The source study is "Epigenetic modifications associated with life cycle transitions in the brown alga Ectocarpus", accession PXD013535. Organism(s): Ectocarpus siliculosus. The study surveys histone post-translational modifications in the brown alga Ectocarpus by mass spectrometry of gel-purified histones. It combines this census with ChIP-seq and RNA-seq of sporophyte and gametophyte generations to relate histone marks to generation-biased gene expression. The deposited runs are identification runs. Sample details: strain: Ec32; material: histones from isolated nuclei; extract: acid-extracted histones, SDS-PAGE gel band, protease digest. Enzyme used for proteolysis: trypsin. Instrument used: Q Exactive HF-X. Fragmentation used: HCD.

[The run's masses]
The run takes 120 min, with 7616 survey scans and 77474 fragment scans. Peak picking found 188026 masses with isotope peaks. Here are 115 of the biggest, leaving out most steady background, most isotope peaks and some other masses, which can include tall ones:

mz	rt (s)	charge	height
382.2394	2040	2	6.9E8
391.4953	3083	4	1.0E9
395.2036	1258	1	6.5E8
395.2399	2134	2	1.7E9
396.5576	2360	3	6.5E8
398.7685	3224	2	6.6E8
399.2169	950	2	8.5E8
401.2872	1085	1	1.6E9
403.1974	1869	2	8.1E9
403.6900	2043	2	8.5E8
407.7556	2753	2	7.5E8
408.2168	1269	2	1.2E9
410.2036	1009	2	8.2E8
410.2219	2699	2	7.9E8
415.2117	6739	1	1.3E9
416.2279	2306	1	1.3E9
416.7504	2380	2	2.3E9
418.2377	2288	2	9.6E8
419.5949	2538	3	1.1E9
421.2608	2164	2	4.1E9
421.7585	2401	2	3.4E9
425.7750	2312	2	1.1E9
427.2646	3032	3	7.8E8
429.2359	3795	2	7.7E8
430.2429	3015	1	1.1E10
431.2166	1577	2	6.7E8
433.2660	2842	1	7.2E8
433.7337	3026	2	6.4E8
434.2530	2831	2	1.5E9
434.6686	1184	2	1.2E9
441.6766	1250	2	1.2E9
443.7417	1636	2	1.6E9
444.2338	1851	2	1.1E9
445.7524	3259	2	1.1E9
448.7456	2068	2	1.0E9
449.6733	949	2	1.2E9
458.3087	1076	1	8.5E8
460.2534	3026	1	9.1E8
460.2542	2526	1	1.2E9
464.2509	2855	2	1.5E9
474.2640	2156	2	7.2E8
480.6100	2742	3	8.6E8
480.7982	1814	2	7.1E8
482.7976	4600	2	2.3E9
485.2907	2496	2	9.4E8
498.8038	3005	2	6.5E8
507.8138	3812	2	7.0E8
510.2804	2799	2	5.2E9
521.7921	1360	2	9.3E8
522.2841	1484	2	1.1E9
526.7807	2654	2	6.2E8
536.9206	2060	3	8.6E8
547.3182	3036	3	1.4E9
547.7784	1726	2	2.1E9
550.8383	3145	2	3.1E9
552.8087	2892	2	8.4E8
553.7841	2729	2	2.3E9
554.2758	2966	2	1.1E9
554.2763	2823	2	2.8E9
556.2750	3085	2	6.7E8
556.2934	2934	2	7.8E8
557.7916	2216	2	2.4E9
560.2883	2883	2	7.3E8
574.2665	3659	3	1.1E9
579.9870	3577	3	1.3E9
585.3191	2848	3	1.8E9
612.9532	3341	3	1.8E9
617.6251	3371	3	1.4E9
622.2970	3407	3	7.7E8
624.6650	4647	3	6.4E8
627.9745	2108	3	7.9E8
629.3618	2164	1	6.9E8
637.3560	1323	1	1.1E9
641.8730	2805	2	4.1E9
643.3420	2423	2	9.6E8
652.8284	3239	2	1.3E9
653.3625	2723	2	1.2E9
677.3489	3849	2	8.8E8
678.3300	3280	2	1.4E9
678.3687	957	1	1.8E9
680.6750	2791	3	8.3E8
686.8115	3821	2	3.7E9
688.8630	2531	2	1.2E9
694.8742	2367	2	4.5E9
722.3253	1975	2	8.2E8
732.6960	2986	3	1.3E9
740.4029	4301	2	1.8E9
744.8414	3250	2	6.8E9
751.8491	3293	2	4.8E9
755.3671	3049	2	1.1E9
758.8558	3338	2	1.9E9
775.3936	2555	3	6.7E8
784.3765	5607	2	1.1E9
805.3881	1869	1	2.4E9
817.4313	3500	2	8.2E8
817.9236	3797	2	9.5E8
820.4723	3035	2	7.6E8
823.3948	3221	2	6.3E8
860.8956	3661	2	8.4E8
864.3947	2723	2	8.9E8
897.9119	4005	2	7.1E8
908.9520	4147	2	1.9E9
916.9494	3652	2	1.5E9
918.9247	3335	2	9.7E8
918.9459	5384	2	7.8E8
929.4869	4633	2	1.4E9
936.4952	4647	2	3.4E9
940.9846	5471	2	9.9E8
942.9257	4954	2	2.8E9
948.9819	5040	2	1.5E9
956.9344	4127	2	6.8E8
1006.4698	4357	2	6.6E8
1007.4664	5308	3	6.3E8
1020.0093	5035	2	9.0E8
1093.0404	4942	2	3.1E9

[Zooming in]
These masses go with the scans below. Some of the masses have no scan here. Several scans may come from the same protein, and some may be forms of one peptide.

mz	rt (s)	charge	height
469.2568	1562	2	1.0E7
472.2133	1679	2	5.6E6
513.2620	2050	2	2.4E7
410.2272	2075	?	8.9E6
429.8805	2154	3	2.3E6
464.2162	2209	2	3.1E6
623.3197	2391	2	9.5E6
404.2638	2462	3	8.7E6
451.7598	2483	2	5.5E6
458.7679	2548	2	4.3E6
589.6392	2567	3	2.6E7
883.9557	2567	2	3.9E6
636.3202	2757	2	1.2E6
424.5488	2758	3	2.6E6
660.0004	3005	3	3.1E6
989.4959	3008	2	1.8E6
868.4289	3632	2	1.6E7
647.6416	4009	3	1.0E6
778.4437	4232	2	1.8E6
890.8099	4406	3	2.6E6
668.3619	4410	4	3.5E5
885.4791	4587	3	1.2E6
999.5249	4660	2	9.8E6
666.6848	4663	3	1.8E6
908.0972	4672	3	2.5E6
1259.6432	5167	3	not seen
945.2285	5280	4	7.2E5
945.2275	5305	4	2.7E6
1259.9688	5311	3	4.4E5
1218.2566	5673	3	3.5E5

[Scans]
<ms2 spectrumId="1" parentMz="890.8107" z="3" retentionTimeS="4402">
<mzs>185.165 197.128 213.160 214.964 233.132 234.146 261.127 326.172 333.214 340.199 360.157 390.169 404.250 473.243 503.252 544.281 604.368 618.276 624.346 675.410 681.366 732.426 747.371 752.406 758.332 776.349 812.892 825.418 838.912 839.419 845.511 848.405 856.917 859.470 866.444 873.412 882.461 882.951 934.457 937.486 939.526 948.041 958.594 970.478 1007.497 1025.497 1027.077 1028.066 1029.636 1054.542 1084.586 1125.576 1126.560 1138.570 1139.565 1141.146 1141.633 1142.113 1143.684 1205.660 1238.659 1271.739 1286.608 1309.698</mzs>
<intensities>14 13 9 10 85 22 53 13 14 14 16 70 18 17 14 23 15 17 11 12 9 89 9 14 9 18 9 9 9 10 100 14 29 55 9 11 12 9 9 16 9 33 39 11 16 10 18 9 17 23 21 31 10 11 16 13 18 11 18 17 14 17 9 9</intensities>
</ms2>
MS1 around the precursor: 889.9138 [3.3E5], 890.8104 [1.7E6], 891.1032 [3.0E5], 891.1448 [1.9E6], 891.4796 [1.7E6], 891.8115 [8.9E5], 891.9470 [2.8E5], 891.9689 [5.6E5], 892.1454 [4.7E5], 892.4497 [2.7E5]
Explained peaks: {"234.146": "y2", "333.214": "y3", "404.250": "y4", "604.368": "y6", "675.410": "y7", "732.426": "y8", "845.511": "y9", "958.594": "y10", "1029.636": "y11", "1143.684": "y12", "1271.739": "y14", "948.041": "y20^2", "1027.077": "y22^2", "1084.586": "y23^2", "1141.146": "y24^2", "1205.660": "y25^2", "261.127": "b2", "390.169": "b3", "503.252": "b4", "618.276": "b5", "776.349": "b7", "873.412": "b8", "1286.608": "b12", "856.917": "b17^2", "939.526": "y20-17^2", "197.128": "b2-64", "326.172": "b3-64", "758.332": "b7-18", "812.892": "b16-17^2", "848.405": "b17-17^2", "1125.576": "b23-17^2", "233.132": "a2", "340.199": "PNK internal", "624.346": "PNKGNL internal"}
Proposed peptide: M(ox)IELDGTPNKGNLGANAILGASLAVSK
Confidence: 0.99
Source protein: phosphopyruvate hydratase (Esi_0349_0004, D7FYQ9)

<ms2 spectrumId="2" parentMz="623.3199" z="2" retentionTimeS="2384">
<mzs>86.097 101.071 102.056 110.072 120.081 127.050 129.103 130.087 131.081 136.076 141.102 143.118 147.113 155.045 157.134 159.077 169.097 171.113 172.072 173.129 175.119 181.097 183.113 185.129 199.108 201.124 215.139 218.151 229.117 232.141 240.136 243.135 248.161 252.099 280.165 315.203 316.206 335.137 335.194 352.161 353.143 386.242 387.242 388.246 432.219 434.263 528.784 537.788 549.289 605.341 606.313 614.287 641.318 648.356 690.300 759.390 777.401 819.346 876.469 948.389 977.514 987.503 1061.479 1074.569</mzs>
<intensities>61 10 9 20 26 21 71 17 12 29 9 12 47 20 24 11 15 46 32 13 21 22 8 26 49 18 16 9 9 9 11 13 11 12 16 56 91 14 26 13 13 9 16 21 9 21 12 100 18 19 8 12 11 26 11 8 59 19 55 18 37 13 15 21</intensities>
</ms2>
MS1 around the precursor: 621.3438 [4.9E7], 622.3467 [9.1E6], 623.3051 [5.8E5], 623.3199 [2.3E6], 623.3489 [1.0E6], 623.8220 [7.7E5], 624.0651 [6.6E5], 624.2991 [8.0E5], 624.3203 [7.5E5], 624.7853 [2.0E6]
Explained peaks: {"147.113": "y1", "248.161": "y2", "335.194": "y3", "434.263": "y4", "549.289": "y5", "648.356": "y6", "777.401": "y7", "876.469": "y8", "977.514": "y9", "1074.569": "y10", "537.788": "y10^2", "172.072": "b2", "129.103": "y1-18", "130.087": "y1-17", "759.390": "y7-18", "528.784": "y10-18^2", "155.045": "b2-17", "252.099": "b3-17", "352.161": "b4-18", "353.143": "b4-17", "641.318": "PTVEVD internal", "102.056": "immonium E"}
Proposed peptide: GNPTVEVDVSTK
Confidence: 0.99
Source protein: phosphopyruvate hydratase (Esi_0349_0004, D7FYQ9)

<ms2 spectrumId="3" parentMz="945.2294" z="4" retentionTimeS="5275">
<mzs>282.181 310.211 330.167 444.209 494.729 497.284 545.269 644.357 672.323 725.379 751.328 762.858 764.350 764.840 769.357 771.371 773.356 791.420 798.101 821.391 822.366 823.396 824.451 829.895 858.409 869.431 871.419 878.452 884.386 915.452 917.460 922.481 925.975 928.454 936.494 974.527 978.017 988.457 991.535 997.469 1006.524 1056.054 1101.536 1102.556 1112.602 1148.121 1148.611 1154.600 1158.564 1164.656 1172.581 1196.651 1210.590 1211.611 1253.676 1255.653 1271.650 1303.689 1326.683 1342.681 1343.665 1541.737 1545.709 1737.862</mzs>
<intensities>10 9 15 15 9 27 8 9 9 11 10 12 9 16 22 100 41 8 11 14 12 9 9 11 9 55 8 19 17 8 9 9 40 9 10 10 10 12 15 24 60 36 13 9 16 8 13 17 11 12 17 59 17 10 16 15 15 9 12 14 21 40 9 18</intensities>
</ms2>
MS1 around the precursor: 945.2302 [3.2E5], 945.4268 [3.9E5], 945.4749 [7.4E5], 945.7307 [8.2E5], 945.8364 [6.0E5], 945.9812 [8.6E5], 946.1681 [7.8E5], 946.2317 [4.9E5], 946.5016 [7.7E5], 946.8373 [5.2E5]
Explained peaks: {"769.357": "y8", "884.386": "y9", "997.469": "y10", "1210.590": "y12", "1541.737": "y15", "771.371": "y15^2", "1737.862": "y17", "869.431": "y17^2", "925.975": "y18^2", "1158.564": "b10", "1271.650": "b11", "1342.681": "b12", "858.409": "b16^2", "762.858": "y15-17^2", "917.460": "y18-17^2", "791.420": "b7-18", "310.211": "VPL internal", "545.269": "PSFNV internal"}
Proposed peptide: AVPLYQHYADLAGNSDLVLPVPSFNVIN(deam)GGEHAGNK
Confidence: 0.90
Source protein: phosphopyruvate hydratase (Esi_0349_0004, D7FYQ9)

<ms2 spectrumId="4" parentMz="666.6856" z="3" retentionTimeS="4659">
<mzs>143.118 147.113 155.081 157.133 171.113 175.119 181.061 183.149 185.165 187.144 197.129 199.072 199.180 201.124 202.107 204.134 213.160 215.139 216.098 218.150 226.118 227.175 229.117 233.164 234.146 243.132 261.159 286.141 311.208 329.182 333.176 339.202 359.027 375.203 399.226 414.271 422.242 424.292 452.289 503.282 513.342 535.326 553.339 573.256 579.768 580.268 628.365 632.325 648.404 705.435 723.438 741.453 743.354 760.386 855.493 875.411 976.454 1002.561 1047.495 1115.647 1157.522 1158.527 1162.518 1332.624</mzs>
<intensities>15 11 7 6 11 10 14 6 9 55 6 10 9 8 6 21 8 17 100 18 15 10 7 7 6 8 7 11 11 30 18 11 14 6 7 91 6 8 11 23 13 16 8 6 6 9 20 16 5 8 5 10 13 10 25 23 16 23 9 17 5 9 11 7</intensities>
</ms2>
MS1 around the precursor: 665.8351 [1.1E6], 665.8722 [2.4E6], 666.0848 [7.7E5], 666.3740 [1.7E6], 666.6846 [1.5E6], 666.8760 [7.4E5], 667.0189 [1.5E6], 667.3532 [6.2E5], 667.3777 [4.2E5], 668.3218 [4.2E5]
Explained peaks: {"147.113": "y1", "218.150": "y2", "333.176": "y3", "503.282": "y5", "632.325": "y6", "760.386": "y7", "875.411": "y8", "976.454": "y9", "1047.495": "y10", "1162.518": "y11", "1332.624": "y13", "215.139": "b2", "553.339": "b6", "723.438": "b8", "201.124": "y2-17", "743.354": "y7-17", "573.256": "y11-17^2", "197.129": "b2-18", "422.242": "b5-18", "535.326": "b6-18", "648.404": "b7-18", "705.435": "b8-18", "187.144": "a2", "226.118": "GPA internal", "286.141": "GLD internal", "339.202": "IGPA internal", "399.226": "IGLD internal", "452.289": "PALIG internal"}
Proposed peptide: TIGPALIGLDATDQEGIDAK
Confidence: 0.99
Source protein: phosphopyruvate hydratase (Esi_0349_0004, D7FYQ9)
Another precursor seems to contribute: SQLFNIDVPIGK, charge 2, m/z 665.87; its peaks: y2 204.134, b2 216.098, b3 329.182, y4 414.271, y5 513.342, y6 628.365, y7 741.453, y8 855.493, y9 1002.561, y10 1115.647

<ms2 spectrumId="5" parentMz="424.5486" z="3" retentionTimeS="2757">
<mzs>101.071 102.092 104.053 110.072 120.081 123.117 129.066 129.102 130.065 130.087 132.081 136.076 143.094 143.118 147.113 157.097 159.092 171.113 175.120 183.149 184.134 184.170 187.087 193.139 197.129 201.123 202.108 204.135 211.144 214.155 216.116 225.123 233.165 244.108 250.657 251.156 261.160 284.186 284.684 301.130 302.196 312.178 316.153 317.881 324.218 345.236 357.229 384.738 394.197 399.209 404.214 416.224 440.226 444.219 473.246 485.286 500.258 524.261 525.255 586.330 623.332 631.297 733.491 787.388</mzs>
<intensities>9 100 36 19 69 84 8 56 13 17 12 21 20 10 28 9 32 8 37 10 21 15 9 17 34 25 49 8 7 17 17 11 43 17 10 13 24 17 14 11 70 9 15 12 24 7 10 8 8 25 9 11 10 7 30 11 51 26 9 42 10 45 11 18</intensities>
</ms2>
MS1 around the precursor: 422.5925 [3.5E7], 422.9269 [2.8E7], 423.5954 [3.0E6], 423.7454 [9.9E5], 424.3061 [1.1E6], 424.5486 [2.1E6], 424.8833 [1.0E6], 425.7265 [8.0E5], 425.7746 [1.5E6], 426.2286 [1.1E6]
Explained peaks: {"175.120": "y1", "312.178": "y2", "399.209": "y3", "500.258": "y4", "631.297": "y5", "316.153": "y5^2", "787.388": "y7", "394.197": "y7^2", "225.123": "b2-17", "524.261": "b5-18", "623.332": "b6-18", "101.071": "a1", "214.155": "a2", "301.130": "GWG internal", "104.053": "immonium M", "110.072": "immonium H", "159.092": "immonium W"}
Proposed peptide: QLGWGVMTSHR
Confidence: 0.99
Source protein: phosphopyruvate hydratase (Esi_0349_0004, D7FYQ9)

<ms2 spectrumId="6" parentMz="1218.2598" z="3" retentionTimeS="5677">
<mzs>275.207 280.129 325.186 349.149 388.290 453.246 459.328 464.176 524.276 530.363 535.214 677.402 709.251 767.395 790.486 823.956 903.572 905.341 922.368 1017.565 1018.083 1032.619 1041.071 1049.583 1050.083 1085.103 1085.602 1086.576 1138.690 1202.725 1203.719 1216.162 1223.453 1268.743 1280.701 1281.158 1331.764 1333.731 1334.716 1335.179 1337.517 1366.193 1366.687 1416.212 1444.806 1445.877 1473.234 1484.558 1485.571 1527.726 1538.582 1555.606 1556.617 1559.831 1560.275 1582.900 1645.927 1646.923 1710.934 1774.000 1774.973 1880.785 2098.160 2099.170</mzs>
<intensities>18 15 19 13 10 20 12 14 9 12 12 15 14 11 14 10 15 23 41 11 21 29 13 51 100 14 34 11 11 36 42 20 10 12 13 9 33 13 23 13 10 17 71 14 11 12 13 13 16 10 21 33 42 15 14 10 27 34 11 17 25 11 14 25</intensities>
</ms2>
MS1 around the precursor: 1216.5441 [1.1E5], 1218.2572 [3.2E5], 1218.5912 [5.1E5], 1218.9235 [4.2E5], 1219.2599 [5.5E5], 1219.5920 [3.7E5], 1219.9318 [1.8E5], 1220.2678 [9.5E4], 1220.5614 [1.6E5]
Explained peaks: {"275.207": "y2", "388.290": "y3", "459.328": "y4", "530.363": "y5", "677.402": "y6", "790.486": "y7", "903.572": "y8", "1032.619": "y9", "1202.725": "y11", "1331.764": "y12", "1645.927": "y15", "1774.000": "y16", "2098.160": "y19", "1049.583": "y19^2", "1085.103": "y20^2", "1366.193": "y26^2", "349.149": "b3", "464.176": "b4", "535.214": "b5", "709.251": "b6", "922.368": "b8", "1223.453": "b11", "1337.517": "b13", "1484.558": "b14", "1555.606": "b15", "1041.071": "y19-17^2", "905.341": "b8-17", "1538.582": "b15-17", "325.186": "PNI internal", "453.246": "PNIQ internal", "1050.083": "y19^2 isotope", "1085.602": "y20^2 isotope", "1203.719": "y11 isotope", "1485.571": "b14 isotope", "1556.617": "b15 isotope", "1646.923": "y15 isotope", "2099.170": "y19 isotope"}
Proposed peptide: YGQDAC(pam)NVGDEGGFAPNIQSNLEGIELLM(ox)AAIKK
Confidence: 0.90
Source protein: phosphopyruvate hydratase (Esi_0349_0004, D7FYQ9)

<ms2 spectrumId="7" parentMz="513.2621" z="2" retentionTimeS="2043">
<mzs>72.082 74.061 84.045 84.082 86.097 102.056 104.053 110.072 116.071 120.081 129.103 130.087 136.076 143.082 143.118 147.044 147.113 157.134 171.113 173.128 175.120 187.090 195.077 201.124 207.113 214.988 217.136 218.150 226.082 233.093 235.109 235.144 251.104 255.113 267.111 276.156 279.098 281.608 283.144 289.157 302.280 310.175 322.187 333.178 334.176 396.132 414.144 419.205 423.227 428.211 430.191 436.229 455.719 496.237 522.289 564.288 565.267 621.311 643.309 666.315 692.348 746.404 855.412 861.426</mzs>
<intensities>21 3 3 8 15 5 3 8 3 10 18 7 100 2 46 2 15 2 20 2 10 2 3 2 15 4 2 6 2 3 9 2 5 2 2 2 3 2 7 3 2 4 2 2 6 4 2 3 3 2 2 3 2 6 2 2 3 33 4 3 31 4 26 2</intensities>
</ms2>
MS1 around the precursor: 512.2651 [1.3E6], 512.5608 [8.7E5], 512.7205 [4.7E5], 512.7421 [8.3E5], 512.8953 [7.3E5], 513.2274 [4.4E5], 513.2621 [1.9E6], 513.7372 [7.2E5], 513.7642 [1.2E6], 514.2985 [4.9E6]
Explained peaks: {"175.120": "y1", "322.187": "y2", "436.229": "y3", "564.288": "y4", "621.311": "y5", "692.348": "y6", "855.412": "y7", "428.211": "y7^2", "171.113": "b2", "334.176": "b3", "419.205": "y3-17", "143.118": "a2", "207.113": "YA-28 internal", "235.109": "YA internal", "72.082": "immonium V", "84.045": "immonium Q-17", "120.081": "immonium F", "136.076": "immonium Y"}
Proposed peptide: AVYAGQNFR
Confidence: 0.99
Source protein: phosphopyruvate hydratase (Esi_0349_0004, D7FYQ9)

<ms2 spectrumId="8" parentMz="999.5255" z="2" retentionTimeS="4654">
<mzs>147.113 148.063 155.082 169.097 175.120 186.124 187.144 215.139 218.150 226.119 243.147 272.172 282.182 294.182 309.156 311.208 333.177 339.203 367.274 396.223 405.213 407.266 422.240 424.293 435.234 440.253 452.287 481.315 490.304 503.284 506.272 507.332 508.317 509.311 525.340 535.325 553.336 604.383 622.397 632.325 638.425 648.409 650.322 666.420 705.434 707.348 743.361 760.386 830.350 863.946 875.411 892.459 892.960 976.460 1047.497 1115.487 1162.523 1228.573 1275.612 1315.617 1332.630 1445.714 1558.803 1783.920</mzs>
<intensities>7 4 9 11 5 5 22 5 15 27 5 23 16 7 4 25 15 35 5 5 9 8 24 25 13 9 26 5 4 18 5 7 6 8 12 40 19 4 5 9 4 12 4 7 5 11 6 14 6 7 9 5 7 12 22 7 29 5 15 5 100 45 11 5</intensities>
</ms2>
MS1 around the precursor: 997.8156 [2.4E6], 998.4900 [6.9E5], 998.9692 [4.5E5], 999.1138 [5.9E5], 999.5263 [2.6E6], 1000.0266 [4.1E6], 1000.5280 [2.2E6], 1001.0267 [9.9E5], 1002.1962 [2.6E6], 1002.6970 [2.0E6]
Same neutral mass as scan 4, at another charge and at about the same time. Recurring here: scan 4's y5, y6, y7, y8, y9, y10, y11 and y13.
Explained peaks: {"147.113": "y1", "218.150": "y2", "333.177": "y3", "503.284": "y5", "632.325": "y6", "760.386": "y7", "875.411": "y8", "976.460": "y9", "1047.497": "y10", "1162.523": "y11", "1275.612": "y12", "1332.630": "y13", "1445.714": "y14", "1558.803": "y15", "863.946": "y17^2", "1783.920": "y18", "892.459": "y18^2", "215.139": "b2", "440.253": "b5", "553.336": "b6", "666.420": "b7", "743.361": "y7-17", "422.240": "b5-18", "535.325": "b6-18", "648.409": "b7-18", "705.434": "b8-18", "187.144": "a2", "525.340": "a6", "638.425": "a7", "155.082": "GP internal", "169.097": "PA internal", "226.119": "GPA internal", "282.182": "PAL internal", "339.203": "IGPA internal", "452.287": "PALIG internal", "892.960": "y18^2 isotope"}
Proposed peptide: TIGPALIGLDATDQEGIDAK
Confidence: 0.99
Source protein: phosphopyruvate hydratase (Esi_0349_0004, D7FYQ9)

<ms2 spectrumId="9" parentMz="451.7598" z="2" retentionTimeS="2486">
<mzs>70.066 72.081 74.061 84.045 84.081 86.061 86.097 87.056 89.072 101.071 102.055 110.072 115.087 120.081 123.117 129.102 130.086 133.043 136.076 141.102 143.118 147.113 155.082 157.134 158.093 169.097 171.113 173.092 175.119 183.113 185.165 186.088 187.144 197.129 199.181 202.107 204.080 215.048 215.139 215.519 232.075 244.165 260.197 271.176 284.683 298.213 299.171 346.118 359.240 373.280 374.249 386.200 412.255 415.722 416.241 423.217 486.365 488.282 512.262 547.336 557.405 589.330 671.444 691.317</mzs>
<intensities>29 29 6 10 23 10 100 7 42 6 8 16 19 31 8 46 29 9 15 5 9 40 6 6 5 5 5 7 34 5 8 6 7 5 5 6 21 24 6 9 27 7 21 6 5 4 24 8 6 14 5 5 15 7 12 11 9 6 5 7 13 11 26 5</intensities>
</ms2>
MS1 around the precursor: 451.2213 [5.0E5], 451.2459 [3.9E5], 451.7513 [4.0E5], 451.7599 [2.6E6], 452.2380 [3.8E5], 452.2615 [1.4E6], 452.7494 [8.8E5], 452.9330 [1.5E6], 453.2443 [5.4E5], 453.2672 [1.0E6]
Explained peaks: {"147.113": "y1", "260.197": "y2", "373.280": "y3", "486.365": "y4", "557.405": "y5", "671.444": "y6", "416.241": "y7^2", "232.075": "b2", "346.118": "b3", "129.102": "y1-18", "130.086": "y1-17", "204.080": "a2", "298.213": "ALL internal", "299.171": "NAL internal", "412.255": "NALL internal", "84.081": "immonium K-17", "86.097": "immonium L/I", "87.056": "immonium N", "133.043": "immonium C(cam)"}
Proposed peptide: AC(cam)NALLLK
Confidence: 0.99
Source protein: phosphopyruvate hydratase (Esi_0349_0004, D7FYQ9)

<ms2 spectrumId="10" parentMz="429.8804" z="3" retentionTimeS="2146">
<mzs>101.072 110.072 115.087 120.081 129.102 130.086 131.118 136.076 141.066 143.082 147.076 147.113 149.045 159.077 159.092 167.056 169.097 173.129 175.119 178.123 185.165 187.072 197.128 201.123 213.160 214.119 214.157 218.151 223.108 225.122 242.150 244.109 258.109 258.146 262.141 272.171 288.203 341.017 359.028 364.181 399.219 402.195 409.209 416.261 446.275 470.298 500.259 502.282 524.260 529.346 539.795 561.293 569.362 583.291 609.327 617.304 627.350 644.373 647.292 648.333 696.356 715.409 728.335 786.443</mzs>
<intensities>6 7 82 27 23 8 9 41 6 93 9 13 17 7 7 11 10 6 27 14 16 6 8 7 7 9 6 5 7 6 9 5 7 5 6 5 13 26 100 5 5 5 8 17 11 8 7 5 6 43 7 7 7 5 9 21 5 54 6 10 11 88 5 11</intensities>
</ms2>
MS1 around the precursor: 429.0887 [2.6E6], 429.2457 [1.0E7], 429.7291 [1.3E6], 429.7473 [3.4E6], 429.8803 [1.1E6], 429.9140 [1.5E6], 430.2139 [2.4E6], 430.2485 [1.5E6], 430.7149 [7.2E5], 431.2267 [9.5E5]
Against scan 5, the neutral mass is about 16.00 Da heavier. The peaks in common include scan 5's y1 and y4. Shifted by that mass, divided by the ion's charge: that scan's y5 to 647.292, y7^2 to 402.195.
Explained peaks: {"175.119": "y1", "500.259": "y4", "647.292": "y5", "402.195": "y7^2", "242.150": "b2", "583.291": "y5-64", "225.122": "b2-17", "524.260": "b5-18", "101.072": "a1", "214.157": "a2", "110.072": "immonium H", "159.092": "immonium W"}
Proposed peptide: QLGWGVM(ox)TSHR
Confidence: 0.90
Source protein: phosphopyruvate hydratase (Esi_0349_0004, D7FYQ9)
Another precursor seems to contribute: AAADLQLR, charge 2, m/z 429.25; its peaks: b2 143.082, b3 214.119, y2 288.203, y3 416.261, y4 529.346, y5 644.373, y6 715.409, y7 786.443

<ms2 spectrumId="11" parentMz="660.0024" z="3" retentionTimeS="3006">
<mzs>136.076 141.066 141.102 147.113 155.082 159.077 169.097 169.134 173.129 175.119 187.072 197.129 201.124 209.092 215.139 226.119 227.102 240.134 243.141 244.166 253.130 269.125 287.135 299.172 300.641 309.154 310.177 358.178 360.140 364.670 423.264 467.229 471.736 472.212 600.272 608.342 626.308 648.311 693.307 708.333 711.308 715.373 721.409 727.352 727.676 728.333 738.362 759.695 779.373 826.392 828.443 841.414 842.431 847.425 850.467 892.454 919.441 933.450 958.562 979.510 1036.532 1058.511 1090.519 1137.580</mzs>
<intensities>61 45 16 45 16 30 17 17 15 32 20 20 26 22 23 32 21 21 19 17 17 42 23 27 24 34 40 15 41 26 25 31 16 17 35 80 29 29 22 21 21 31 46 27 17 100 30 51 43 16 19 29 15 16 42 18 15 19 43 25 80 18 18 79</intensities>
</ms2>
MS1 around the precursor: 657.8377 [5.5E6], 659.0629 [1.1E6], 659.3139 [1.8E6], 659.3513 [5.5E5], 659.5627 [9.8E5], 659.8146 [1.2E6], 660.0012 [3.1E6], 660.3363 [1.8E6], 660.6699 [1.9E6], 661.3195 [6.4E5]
Explained peaks: {"147.113": "y1", "310.177": "y2", "423.264": "y3", "608.342": "y5", "850.467": "y7", "979.510": "y8", "1036.532": "y9", "1137.580": "y10", "472.212": "b5", "600.272": "b6", "300.641": "b6^2", "728.333": "b7", "364.670": "b7^2", "841.414": "b8", "471.736": "b9^2", "226.119": "b2-17", "711.308": "b7-17", "141.066": "TG-18 internal", "159.077": "TG internal", "187.072": "GE internal", "197.129": "LT-18 internal", "215.139": "LT internal", "299.172": "LGQ internal", "136.076": "immonium Y"}
Proposed peptide: NKGGDQQLTGEELGQLYK
Confidence: 0.99
Source protein: phosphopyruvate hydratase (Esi_0349_0004, D7FYQ9)

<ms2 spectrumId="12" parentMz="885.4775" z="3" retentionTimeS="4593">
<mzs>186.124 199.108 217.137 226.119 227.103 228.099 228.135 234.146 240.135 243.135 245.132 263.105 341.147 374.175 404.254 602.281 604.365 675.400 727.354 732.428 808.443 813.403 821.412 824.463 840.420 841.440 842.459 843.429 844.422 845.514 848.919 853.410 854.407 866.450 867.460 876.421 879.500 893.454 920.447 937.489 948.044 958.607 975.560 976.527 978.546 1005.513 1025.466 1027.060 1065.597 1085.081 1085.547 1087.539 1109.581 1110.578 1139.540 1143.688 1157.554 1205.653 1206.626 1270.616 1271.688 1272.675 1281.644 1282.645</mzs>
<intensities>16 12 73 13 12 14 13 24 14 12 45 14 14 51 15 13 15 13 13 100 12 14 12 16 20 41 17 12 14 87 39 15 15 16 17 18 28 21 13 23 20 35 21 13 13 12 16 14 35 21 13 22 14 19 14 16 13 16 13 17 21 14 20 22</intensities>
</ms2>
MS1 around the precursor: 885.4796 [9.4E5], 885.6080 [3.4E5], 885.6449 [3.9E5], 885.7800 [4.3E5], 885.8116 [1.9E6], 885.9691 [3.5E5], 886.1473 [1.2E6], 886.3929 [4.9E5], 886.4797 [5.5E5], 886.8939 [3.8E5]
Against scan 1, this peptide measures about 16.00 Da lighter. Shared peaks include scan 1's y7, y8, y9, y10, y12, y20^2, y22^2 and y25^2. Shifted by that mass, divided by the ion's charge: that scan's b2 to 245.132, b3 to 374.175, b5 to 602.281, b12 to 1270.616, b17^2 to 848.919.
Explained peaks: {"234.146": "y2", "404.254": "y4", "604.365": "y6", "675.400": "y7", "732.428": "y8", "845.514": "y9", "958.607": "y10", "1143.688": "y12", "948.044": "y20^2", "1027.060": "y22^2", "1205.653": "y25^2", "245.132": "b2", "374.175": "b3", "602.281": "b5", "1270.616": "b12", "813.403": "b16^2", "848.919": "b17^2", "1139.540": "b11-17", "840.420": "b17-17^2", "217.137": "a2", "186.124": "KG internal", "199.108": "TP internal", "228.135": "NL internal", "243.135": "IE internal"}
Proposed peptide: MIELDGTPNKGNLGANAILGASLAVSK
Confidence: 0.99
Source protein: phosphopyruvate hydratase (Esi_0349_0004, D7FYQ9)

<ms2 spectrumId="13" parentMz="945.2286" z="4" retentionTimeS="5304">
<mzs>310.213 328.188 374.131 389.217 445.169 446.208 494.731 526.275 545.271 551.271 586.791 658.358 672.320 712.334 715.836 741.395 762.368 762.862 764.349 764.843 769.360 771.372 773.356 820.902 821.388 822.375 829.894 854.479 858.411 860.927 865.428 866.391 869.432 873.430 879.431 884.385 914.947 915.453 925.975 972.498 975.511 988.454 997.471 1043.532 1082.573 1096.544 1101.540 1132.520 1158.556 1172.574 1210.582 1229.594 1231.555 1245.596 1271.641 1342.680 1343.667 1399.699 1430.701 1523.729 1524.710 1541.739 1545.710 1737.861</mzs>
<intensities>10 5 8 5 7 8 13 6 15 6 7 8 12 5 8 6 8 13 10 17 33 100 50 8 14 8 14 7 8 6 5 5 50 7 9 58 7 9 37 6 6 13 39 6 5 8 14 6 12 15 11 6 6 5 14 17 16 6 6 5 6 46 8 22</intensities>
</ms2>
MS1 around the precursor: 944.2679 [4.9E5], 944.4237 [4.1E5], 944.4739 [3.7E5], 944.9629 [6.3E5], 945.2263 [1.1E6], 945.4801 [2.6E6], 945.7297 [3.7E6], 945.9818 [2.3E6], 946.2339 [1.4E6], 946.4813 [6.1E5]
The same precursor as scan 3 and at about the same time. Recurring here: that scan's y9, y10, y12, y15, y15^2, y17, y17^2 and y18^2.
Explained peaks: {"389.217": "y4", "526.275": "y5", "712.334": "y7", "769.360": "y8", "884.385": "y9", "997.471": "y10", "1096.544": "y11", "1210.582": "y12", "1541.739": "y15", "771.372": "y15^2", "820.902": "y16^2", "1737.861": "y17", "869.432": "y17^2", "925.975": "y18^2", "975.511": "y19^2", "972.498": "b8", "1043.532": "b9", "1158.556": "b10", "1271.641": "b11", "1342.680": "b12", "1399.699": "b13", "858.411": "b16^2", "914.947": "b17^2", "1523.729": "y15-18", "1524.710": "y15-17", "762.368": "y15-18^2", "762.862": "y15-17^2", "860.927": "y17-17^2", "310.213": "VPL internal", "328.188": "DLV internal", "374.131": "GNSD internal", "545.271": "PSFNV internal", "658.358": "PSFNVI internal", "915.453": "b17^2 isotope"}
Proposed peptide: AVPLYQHYADLAGNSDLVLPVPSFNVIN(deam)GGEHAGNK
Confidence: 0.99
Source protein: phosphopyruvate hydratase (Esi_0349_0004, D7FYQ9)

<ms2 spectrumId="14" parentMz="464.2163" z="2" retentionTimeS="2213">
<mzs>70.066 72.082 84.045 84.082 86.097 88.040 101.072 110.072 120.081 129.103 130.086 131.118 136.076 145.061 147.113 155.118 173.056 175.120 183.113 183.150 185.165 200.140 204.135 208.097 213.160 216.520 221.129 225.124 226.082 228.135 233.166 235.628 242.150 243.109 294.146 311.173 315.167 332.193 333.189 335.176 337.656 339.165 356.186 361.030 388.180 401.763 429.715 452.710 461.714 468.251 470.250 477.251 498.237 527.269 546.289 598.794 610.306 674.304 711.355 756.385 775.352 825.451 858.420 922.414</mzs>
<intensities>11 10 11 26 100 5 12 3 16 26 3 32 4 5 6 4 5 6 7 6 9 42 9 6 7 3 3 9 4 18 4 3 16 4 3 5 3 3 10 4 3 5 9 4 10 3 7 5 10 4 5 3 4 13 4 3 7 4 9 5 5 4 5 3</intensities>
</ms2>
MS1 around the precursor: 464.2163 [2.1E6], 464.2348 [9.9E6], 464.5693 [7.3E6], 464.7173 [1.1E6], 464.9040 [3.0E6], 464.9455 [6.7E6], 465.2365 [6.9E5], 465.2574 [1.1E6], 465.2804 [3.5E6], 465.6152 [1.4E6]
Explained peaks: {"147.113": "y1", "204.135": "y2", "335.176": "y3", "498.237": "y4", "173.056": "b2", "129.103": "y1-18", "130.086": "y1-17", "88.040": "a1", "145.061": "a2", "315.167": "GGSL internal", "84.082": "immonium K-17", "86.097": "immonium L/I", "136.076": "immonium Y"}
Proposed peptide: DGGSLYMGK
Confidence: 0.99
Source protein: phosphopyruvate hydratase (Esi_0349_0004, D7FYQ9)
Another precursor seems to contribute: LQNIFTM(ox)GHGTR, charge 3, m/z 464.23; its peaks: y1 175.120, b2 242.150, y3 333.189, y4 470.250, y5 527.269, y6 674.304, y7 775.352

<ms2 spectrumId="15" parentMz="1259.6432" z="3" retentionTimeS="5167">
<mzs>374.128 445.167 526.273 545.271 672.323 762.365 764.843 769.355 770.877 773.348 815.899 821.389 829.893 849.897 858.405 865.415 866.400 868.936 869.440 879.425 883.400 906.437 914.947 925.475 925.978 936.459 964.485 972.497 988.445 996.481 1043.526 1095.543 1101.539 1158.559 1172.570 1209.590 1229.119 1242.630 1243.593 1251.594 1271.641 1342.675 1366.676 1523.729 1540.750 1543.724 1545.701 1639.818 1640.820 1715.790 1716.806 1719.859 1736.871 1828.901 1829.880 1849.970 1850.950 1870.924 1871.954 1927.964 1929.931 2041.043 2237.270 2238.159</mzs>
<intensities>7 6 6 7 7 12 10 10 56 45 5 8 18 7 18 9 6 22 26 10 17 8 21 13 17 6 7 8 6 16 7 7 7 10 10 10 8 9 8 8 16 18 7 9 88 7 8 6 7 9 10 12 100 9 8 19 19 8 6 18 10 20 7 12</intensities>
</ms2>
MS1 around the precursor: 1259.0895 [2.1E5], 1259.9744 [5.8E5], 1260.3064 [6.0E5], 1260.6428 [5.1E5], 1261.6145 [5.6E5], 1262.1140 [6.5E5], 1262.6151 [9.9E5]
Against scan 13, this peptide measures about 0.98 Da lighter. Recurring here: scan 13's b9, b10, b11, b12, b16^2, b17^2, y5 and y8. Shifted by that mass: scan 13's y9 to 883.400, y10 to 996.481, y11 to 1095.543, y12 to 1209.590, y15 to 1540.750.
Explained peaks: {"526.273": "y5", "769.355": "y8", "883.400": "y9", "996.481": "y10", "1095.543": "y11", "1209.590": "y12", "1540.750": "y15", "770.877": "y15^2", "1639.818": "y16", "1736.871": "y17", "868.936": "y17^2", "1849.970": "y18", "925.475": "y18^2", "972.497": "b8", "1043.526": "b9", "1158.559": "b10", "1271.641": "b11", "1342.675": "b12", "1715.790": "b16", "858.405": "b16^2", "1828.901": "b17", "914.947": "b17^2", "1927.964": "b18", "964.485": "b18^2", "2041.043": "b19", "1523.729": "y15-17", "762.365": "y15-17^2", "1719.859": "y17-17", "849.897": "b16-17^2", "906.437": "b17-17^2", "374.128": "GNSD internal", "545.271": "PSFNV internal", "869.440": "y17^2 isotope", "925.978": "y18^2 isotope", "1640.820": "y16 isotope", "1716.806": "b16 isotope"}
Proposed peptide: AVPLYQHYADLAGNSDLVLPVPSFNVINGGEHAGNK
Confidence: 0.90
Source protein: phosphopyruvate hydratase (Esi_0349_0004, D7FYQ9)

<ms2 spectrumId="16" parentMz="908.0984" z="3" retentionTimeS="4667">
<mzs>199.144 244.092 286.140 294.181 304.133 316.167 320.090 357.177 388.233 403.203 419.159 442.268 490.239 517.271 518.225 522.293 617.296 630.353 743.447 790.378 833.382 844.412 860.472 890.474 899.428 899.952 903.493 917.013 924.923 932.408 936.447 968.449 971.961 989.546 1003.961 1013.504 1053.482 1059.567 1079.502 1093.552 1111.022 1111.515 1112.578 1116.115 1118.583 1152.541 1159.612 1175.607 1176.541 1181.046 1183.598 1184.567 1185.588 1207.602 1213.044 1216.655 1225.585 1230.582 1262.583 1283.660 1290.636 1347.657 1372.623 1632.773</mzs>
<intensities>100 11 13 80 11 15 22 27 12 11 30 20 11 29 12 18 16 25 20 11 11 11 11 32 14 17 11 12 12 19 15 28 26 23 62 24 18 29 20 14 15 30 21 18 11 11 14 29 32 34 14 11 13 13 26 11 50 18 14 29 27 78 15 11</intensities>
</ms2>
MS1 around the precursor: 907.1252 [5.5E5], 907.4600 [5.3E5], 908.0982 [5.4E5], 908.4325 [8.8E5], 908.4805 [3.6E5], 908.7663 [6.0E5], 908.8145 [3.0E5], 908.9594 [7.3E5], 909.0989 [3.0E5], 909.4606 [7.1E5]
Explained peaks: {"294.181": "y2", "522.293": "y4", "1013.504": "y8", "1225.585": "y10", "1372.623": "y11", "1632.773": "y13", "924.923": "y15^2", "968.449": "y16^2", "1003.961": "y17^2", "1213.044": "y21^2", "1262.583": "y22^2", "199.144": "b2", "617.296": "b6", "1111.515": "y9-17", "936.447": "y16-64^2", "971.961": "y17-64^2", "1181.046": "y21-64^2", "1230.582": "y22-64^2", "286.140": "DVA internal", "304.133": "VGM(ox) internal", "320.090": "GM(ox)D internal", "403.203": "VVGM(ox) internal", "419.159": "VGM(ox)D internal"}
Proposed peptide: VVVGM(ox)DVASSEFLM(ox)PDGRYDLDFK
Confidence: 0.99
Source protein: phosphopyruvate hydratase (Esi_0349_0004, D7FYQ9)
Another precursor seems to contribute: IADGLGDGEVM(ox)LLENVR, charge 2, m/z 908.96; its peaks: b4 357.177, y3 388.233, y4 517.271, y5 630.353, y6 743.447, y7 890.474, y8 989.546, y9 1118.583, y10 1175.607, y11 1290.636, y12 1347.657

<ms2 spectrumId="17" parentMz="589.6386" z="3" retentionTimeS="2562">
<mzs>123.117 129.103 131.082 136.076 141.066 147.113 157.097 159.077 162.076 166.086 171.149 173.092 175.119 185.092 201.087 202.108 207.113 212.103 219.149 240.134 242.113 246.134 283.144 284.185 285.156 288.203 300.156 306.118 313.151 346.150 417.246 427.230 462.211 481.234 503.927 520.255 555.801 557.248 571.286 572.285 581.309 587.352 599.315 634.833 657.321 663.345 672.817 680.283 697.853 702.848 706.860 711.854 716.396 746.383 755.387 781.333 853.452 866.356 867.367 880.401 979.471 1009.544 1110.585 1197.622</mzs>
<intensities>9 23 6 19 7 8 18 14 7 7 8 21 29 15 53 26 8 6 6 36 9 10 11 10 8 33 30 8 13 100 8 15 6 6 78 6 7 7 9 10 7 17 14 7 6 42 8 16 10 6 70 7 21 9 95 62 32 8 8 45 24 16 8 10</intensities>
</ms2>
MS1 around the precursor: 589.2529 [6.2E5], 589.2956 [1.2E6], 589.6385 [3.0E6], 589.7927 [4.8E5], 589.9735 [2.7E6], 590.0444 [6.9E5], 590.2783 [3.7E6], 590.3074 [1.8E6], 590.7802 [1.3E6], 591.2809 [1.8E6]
Explained peaks: {"175.119": "y1", "288.203": "y2", "417.246": "y3", "587.352": "y5", "716.396": "y6", "853.452": "y7", "427.230": "y7^2", "1009.544": "y9", "1110.585": "y10", "555.801": "y10^2", "1197.622": "y11", "599.315": "y11^2", "634.833": "y12^2", "663.345": "y13^2", "706.860": "y14^2", "755.387": "y15^2", "503.927": "y15^3", "159.077": "b2", "657.321": "b8", "697.853": "y14-18^2", "746.383": "y15-18^2", "141.066": "b2-18", "240.134": "b3-18", "131.082": "a2", "129.103": "GV-28 internal", "157.097": "GV internal", "185.092": "PS internal", "242.113": "PSG internal", "313.151": "PSGA internal"}
Proposed peptide: ASVPSGASTGVHEAVELR
Confidence: 0.99
Source protein: phosphopyruvate hydratase (Esi_0349_0004, D7FYQ9)
Another precursor seems to contribute: AEVVTC(cam)MVDR, charge 2, m/z 590.28; its peaks: b2 201.087, b3 300.156, y4 520.255, y5 680.283, y6 781.333, y7 880.401, y8 979.471

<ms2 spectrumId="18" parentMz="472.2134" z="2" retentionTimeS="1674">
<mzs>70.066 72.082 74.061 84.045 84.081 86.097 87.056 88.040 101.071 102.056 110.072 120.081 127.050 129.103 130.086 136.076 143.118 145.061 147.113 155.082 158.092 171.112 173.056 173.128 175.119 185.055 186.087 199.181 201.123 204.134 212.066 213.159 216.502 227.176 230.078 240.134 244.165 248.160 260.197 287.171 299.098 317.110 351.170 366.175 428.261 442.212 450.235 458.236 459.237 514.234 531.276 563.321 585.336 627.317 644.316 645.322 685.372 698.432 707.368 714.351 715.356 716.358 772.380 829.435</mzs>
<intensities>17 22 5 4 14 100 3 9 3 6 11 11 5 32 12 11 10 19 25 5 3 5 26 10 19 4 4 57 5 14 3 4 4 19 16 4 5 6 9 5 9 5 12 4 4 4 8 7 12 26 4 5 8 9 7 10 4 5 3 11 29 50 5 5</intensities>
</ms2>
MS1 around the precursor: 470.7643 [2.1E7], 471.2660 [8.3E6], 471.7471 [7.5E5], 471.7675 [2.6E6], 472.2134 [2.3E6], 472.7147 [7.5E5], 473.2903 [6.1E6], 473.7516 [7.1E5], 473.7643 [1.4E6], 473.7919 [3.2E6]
Against scan 14, this peptide measures about 15.99 Da heavier. The peaks in common include scan 14's b2, y1 and y2. Moved by the same mass: that scan's y3 to 351.170, y4 to 514.234.
Explained peaks: {"147.113": "y1", "204.134": "y2", "351.170": "y3", "514.234": "y4", "627.317": "y5", "714.351": "y6", "173.056": "b2", "230.078": "b3", "317.110": "b4", "129.103": "y1-18", "130.086": "y1-17", "287.171": "y3-64", "450.235": "y4-64", "563.321": "y5-64", "212.066": "b3-18", "299.098": "b4-18", "88.040": "a1", "145.061": "a2", "84.081": "immonium K-17", "86.097": "immonium L/I", "136.076": "immonium Y"}
Proposed peptide: DGGSLYM(ox)GK
Confidence: 0.99
Source protein: phosphopyruvate hydratase (Esi_0349_0004, D7FYQ9)

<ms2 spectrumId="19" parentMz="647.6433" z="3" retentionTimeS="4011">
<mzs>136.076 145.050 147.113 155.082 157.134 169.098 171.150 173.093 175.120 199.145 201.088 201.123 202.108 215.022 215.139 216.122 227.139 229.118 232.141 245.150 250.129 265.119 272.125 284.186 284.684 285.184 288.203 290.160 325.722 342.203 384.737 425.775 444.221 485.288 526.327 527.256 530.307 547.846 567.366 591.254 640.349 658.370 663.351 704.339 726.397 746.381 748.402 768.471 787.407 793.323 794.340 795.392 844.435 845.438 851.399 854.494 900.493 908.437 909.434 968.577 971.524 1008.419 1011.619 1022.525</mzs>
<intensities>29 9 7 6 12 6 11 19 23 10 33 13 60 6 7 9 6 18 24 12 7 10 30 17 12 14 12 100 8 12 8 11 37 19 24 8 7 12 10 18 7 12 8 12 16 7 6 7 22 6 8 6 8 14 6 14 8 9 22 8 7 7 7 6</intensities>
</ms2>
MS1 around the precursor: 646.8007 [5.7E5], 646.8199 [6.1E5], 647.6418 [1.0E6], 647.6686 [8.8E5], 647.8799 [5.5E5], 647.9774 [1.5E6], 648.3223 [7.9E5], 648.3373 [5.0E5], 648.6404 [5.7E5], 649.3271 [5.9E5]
Relative to scan 16, the neutral mass is about 781.37 Da lighter. Recurring here: scan 16's b2. Moved by the same mass: that scan's y8 to 232.141 (y2 here), y10 to 444.221 (y4 here), y11 to 591.254 (y5 here), y13 to 851.399 (y7 here).
Explained peaks: {"175.120": "y1", "232.141": "y2", "444.221": "y4", "591.254": "y5", "704.339": "y6", "851.399": "y7", "199.145": "b2", "787.407": "b8", "527.256": "y5-64", "171.150": "a2"}
Proposed peptide: VVVGM(ox)DVASSEFLM(ox)PDGR
Confidence: 0.90
Source protein: phosphopyruvate hydratase (Esi_0349_0004, D7FYQ9)

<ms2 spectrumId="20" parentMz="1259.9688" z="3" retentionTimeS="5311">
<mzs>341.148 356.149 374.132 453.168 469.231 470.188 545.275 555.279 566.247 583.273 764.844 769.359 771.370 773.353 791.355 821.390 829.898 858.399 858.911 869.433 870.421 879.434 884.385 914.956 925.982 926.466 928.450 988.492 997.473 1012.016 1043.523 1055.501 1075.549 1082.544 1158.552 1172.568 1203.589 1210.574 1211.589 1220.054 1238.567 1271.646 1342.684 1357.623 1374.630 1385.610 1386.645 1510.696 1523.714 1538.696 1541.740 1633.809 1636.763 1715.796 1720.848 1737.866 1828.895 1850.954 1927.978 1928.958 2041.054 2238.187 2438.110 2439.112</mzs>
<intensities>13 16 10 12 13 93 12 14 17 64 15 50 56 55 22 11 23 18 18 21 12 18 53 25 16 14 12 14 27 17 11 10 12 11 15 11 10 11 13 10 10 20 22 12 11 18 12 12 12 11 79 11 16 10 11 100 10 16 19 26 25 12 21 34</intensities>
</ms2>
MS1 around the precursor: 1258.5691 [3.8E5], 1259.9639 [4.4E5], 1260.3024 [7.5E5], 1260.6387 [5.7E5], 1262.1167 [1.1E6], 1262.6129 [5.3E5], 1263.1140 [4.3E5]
The same neutral mass as scan 13, in a different charge state and at about the same time. Shared peaks include scan 13's y9, y10, y12, y15, y15^2, y17, y17^2 and y18^2.
Explained peaks: {"769.359": "y8", "884.385": "y9", "997.473": "y10", "1210.574": "y12", "1357.623": "y13", "1541.740": "y15", "771.370": "y15^2", "1737.866": "y17", "869.433": "y17^2", "1850.954": "y18", "925.982": "y18^2", "1043.523": "b9", "1158.552": "b10", "1271.646": "b11", "1342.684": "b12", "1715.796": "b16", "858.399": "b16^2", "1828.895": "b17", "914.956": "b17^2", "1927.978": "b18", "2041.054": "b19", "1523.714": "y15-18", "1720.848": "y17-17", "1012.016": "b19-18^2", "374.132": "GNSD internal", "545.275": "PSFNV internal"}
Proposed peptide: AVPLYQHYADLAGNSDLVLPVPSFNVIN(deam)GGEHAGNK
Confidence: 0.90
Source protein: phosphopyruvate hydratase (Esi_0349_0004, D7FYQ9)

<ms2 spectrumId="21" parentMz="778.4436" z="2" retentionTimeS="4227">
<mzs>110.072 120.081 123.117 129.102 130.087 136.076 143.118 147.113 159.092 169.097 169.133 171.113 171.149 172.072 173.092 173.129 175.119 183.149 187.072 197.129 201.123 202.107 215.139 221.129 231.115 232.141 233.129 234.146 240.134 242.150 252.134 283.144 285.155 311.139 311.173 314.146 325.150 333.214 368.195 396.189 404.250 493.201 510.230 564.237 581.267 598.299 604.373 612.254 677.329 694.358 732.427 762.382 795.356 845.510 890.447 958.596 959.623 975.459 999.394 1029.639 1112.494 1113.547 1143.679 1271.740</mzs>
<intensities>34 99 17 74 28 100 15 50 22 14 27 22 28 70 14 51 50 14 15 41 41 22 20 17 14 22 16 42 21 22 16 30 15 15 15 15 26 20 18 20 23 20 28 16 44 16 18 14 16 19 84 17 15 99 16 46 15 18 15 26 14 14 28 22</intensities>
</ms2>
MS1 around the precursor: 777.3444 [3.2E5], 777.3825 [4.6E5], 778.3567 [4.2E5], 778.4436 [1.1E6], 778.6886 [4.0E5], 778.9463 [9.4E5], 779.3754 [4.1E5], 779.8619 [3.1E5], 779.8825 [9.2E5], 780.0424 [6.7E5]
Compared with scan 12, this peptide measures about 1098.54 Da lighter. Shared peaks include that scan's y2, y4, y6, y8, y9, y10 and y12. Shifted by that mass: that scan's b12 to 172.072 (b2 here).
Explained peaks: {"147.113": "y1", "234.146": "y2", "333.214": "y3", "404.250": "y4", "604.373": "y6", "732.427": "y8", "845.510": "y9", "958.596": "y10", "1029.639": "y11", "1143.679": "y12", "1271.740": "y14", "172.072": "b2", "285.155": "b3", "598.299": "b7", "129.102": "y1-18", "130.087": "y1-17", "325.150": "b4-17", "396.189": "b5-17", "510.230": "b6-17", "581.267": "b7-17", "694.358": "b8-17", "242.150": "LGA internal", "314.146": "GANA internal"}
Proposed peptide: GNLGANAILGASLAVSK
Confidence: 0.99
Source protein: phosphopyruvate hydratase (Esi_0349_0004, D7FYQ9)

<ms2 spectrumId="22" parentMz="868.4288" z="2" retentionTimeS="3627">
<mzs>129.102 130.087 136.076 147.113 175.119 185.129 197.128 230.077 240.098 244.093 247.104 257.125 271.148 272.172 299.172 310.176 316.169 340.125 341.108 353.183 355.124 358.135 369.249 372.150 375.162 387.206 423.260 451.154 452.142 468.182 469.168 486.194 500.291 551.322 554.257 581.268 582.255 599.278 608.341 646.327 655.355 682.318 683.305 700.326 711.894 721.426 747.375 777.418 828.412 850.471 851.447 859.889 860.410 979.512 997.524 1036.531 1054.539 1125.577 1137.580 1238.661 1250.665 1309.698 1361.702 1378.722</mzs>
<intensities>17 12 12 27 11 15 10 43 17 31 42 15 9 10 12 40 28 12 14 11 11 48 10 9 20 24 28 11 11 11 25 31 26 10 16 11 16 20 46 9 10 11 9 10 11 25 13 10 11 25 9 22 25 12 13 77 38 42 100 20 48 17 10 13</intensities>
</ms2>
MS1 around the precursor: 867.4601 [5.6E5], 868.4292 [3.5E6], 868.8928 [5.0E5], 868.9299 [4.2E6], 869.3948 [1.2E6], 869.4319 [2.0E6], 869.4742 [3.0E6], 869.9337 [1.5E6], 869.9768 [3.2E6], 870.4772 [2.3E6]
Relative to scan 11, the neutral mass is about 242.14 Da lighter. Shared peaks include scan 11's y1, y2, y3, y5, y7, y8, y9 and y10. Shifted by that mass: scan 11's b6 to 358.135 (b4 here), b7 to 486.194 (b5 here), b8 to 599.278 (b6 here).
Explained peaks: {"147.113": "y1", "310.176": "y2", "423.260": "y3", "551.322": "y4", "608.341": "y5", "721.426": "y6", "850.471": "y7", "979.512": "y8", "1036.531": "y9", "1137.580": "y10", "1250.665": "y11", "1378.722": "y12", "230.077": "b3", "358.135": "b4", "486.194": "b5", "599.278": "b6", "700.326": "b7", "129.102": "y1-18", "130.087": "y1-17", "1361.702": "y12-17", "340.125": "b4-18", "341.108": "b4-17", "468.182": "b5-18", "469.168": "b5-17", "581.268": "b6-18", "582.255": "b6-17", "682.318": "b7-18", "683.305": "b7-17", "244.093": "DQ internal", "257.125": "QQ internal", "299.172": "LGQ internal", "372.150": "DQQ internal", "136.076": "immonium Y"}
Proposed peptide: GGDQQLTGEELGQLYK
Confidence: 0.99
Source protein: phosphopyruvate hydratase (Esi_0349_0004, D7FYQ9)

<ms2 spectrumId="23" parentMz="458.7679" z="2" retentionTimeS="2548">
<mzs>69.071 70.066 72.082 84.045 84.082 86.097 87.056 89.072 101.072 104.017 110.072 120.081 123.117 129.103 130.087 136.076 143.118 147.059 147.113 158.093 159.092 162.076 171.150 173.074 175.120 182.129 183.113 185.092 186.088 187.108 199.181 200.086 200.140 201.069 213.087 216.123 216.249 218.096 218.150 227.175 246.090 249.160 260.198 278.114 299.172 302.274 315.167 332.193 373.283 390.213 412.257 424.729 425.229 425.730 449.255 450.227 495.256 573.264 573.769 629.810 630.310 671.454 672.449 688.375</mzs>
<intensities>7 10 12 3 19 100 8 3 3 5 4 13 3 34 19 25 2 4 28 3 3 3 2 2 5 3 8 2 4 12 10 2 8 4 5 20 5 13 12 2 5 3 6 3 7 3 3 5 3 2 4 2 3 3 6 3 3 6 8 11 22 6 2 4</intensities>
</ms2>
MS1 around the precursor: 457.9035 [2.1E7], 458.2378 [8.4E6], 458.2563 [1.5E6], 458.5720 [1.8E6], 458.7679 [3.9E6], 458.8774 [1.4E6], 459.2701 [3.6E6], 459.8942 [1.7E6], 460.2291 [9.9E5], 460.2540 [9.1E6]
Explained peaks: {"147.113": "y1", "260.198": "y2", "373.283": "y3", "671.454": "y6", "246.090": "b2", "129.103": "y1-18", "130.087": "y1-17", "218.096": "a2", "299.172": "NAL internal", "412.257": "NALL internal", "84.082": "immonium K-17", "86.097": "immonium L/I", "87.056": "immonium N"}
Proposed peptide: AC(pam)NALLLK
Confidence: 0.45
Source protein: phosphopyruvate hydratase (Esi_0349_0004, D7FYQ9), if the peptide is right

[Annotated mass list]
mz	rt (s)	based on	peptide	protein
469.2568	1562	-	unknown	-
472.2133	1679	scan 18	DGGSLYM(ox)GK	phosphopyruvate hydratase (D7FYQ9)
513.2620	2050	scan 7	AVYAGQNFR	phosphopyruvate hydratase (D7FYQ9)
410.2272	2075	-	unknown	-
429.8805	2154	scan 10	QLGWGVM(ox)TSHR	phosphopyruvate hydratase (D7FYQ9)
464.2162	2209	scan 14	DGGSLYMGK	phosphopyruvate hydratase (D7FYQ9)
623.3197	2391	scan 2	GNPTVEVDVSTK	phosphopyruvate hydratase (D7FYQ9)
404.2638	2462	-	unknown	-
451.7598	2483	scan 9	AC(cam)NALLLK	phosphopyruvate hydratase (D7FYQ9)
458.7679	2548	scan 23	AC(pam)NALLLK (only a guess)	phosphopyruvate hydratase (D7FYQ9), if the peptide is right
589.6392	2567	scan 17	ASVPSGASTGVHEAVELR	phosphopyruvate hydratase (D7FYQ9)
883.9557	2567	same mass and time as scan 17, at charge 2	ASVPSGASTGVHEAVELR	phosphopyruvate hydratase (D7FYQ9)
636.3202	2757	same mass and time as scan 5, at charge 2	QLGWGVMTSHR	phosphopyruvate hydratase (D7FYQ9)
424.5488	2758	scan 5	QLGWGVMTSHR	phosphopyruvate hydratase (D7FYQ9)
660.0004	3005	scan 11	NKGGDQQLTGEELGQLYK	phosphopyruvate hydratase (D7FYQ9)
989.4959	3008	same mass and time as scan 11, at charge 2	NKGGDQQLTGEELGQLYK	phosphopyruvate hydratase (D7FYQ9)
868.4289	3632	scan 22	GGDQQLTGEELGQLYK	phosphopyruvate hydratase (D7FYQ9)
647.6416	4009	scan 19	VVVGM(ox)DVASSEFLM(ox)PDGR	phosphopyruvate hydratase (D7FYQ9)
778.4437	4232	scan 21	GNLGANAILGASLAVSK	phosphopyruvate hydratase (D7FYQ9)
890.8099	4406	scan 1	M(ox)IELDGTPNKGNLGANAILGASLAVSK	phosphopyruvate hydratase (D7FYQ9)
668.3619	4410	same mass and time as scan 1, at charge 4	M(ox)IELDGTPNKGNLGANAILGASLAVSK	phosphopyruvate hydratase (D7FYQ9)
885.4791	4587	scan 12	MIELDGTPNKGNLGANAILGASLAVSK	phosphopyruvate hydratase (D7FYQ9)
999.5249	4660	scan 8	TIGPALIGLDATDQEGIDAK	phosphopyruvate hydratase (D7FYQ9)
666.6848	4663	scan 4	TIGPALIGLDATDQEGIDAK	phosphopyruvate hydratase (D7FYQ9)
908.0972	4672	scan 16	VVVGM(ox)DVASSEFLM(ox)PDGRYDLDFK	phosphopyruvate hydratase (D7FYQ9)
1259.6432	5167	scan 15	AVPLYQHYADLAGNSDLVLPVPSFNVINGGEHAGNK	phosphopyruvate hydratase (D7FYQ9)
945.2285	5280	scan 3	AVPLYQHYADLAGNSDLVLPVPSFNVIN(deam)GGEHAGNK	phosphopyruvate hydratase (D7FYQ9)
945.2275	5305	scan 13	AVPLYQHYADLAGNSDLVLPVPSFNVIN(deam)GGEHAGNK	phosphopyruvate hydratase (D7FYQ9)
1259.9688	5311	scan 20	AVPLYQHYADLAGNSDLVLPVPSFNVIN(deam)GGEHAGNK	phosphopyruvate hydratase (D7FYQ9)
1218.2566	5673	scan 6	YGQDAC(pam)NVGDEGGFAPNIQSNLEGIELLM(ox)AAIKK	phosphopyruvate hydratase (D7FYQ9)

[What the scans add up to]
- Scans 1, 2, 3, 4, 5, 6, 7, 8, 9, 10, 11, 12, 13, 14, 15, 16, 17, 18, 19, 20, 21 and 22: 15 peptides of phosphopyruvate hydratase (Esi_0349_0004, D7FYQ9). These scans cover residues 37-48, 54-80, 92-138, 145-180, 218-251, 258-299, 356-363, 382-392 and 441-449 of its 455 residues. Scan 23 may belong here too.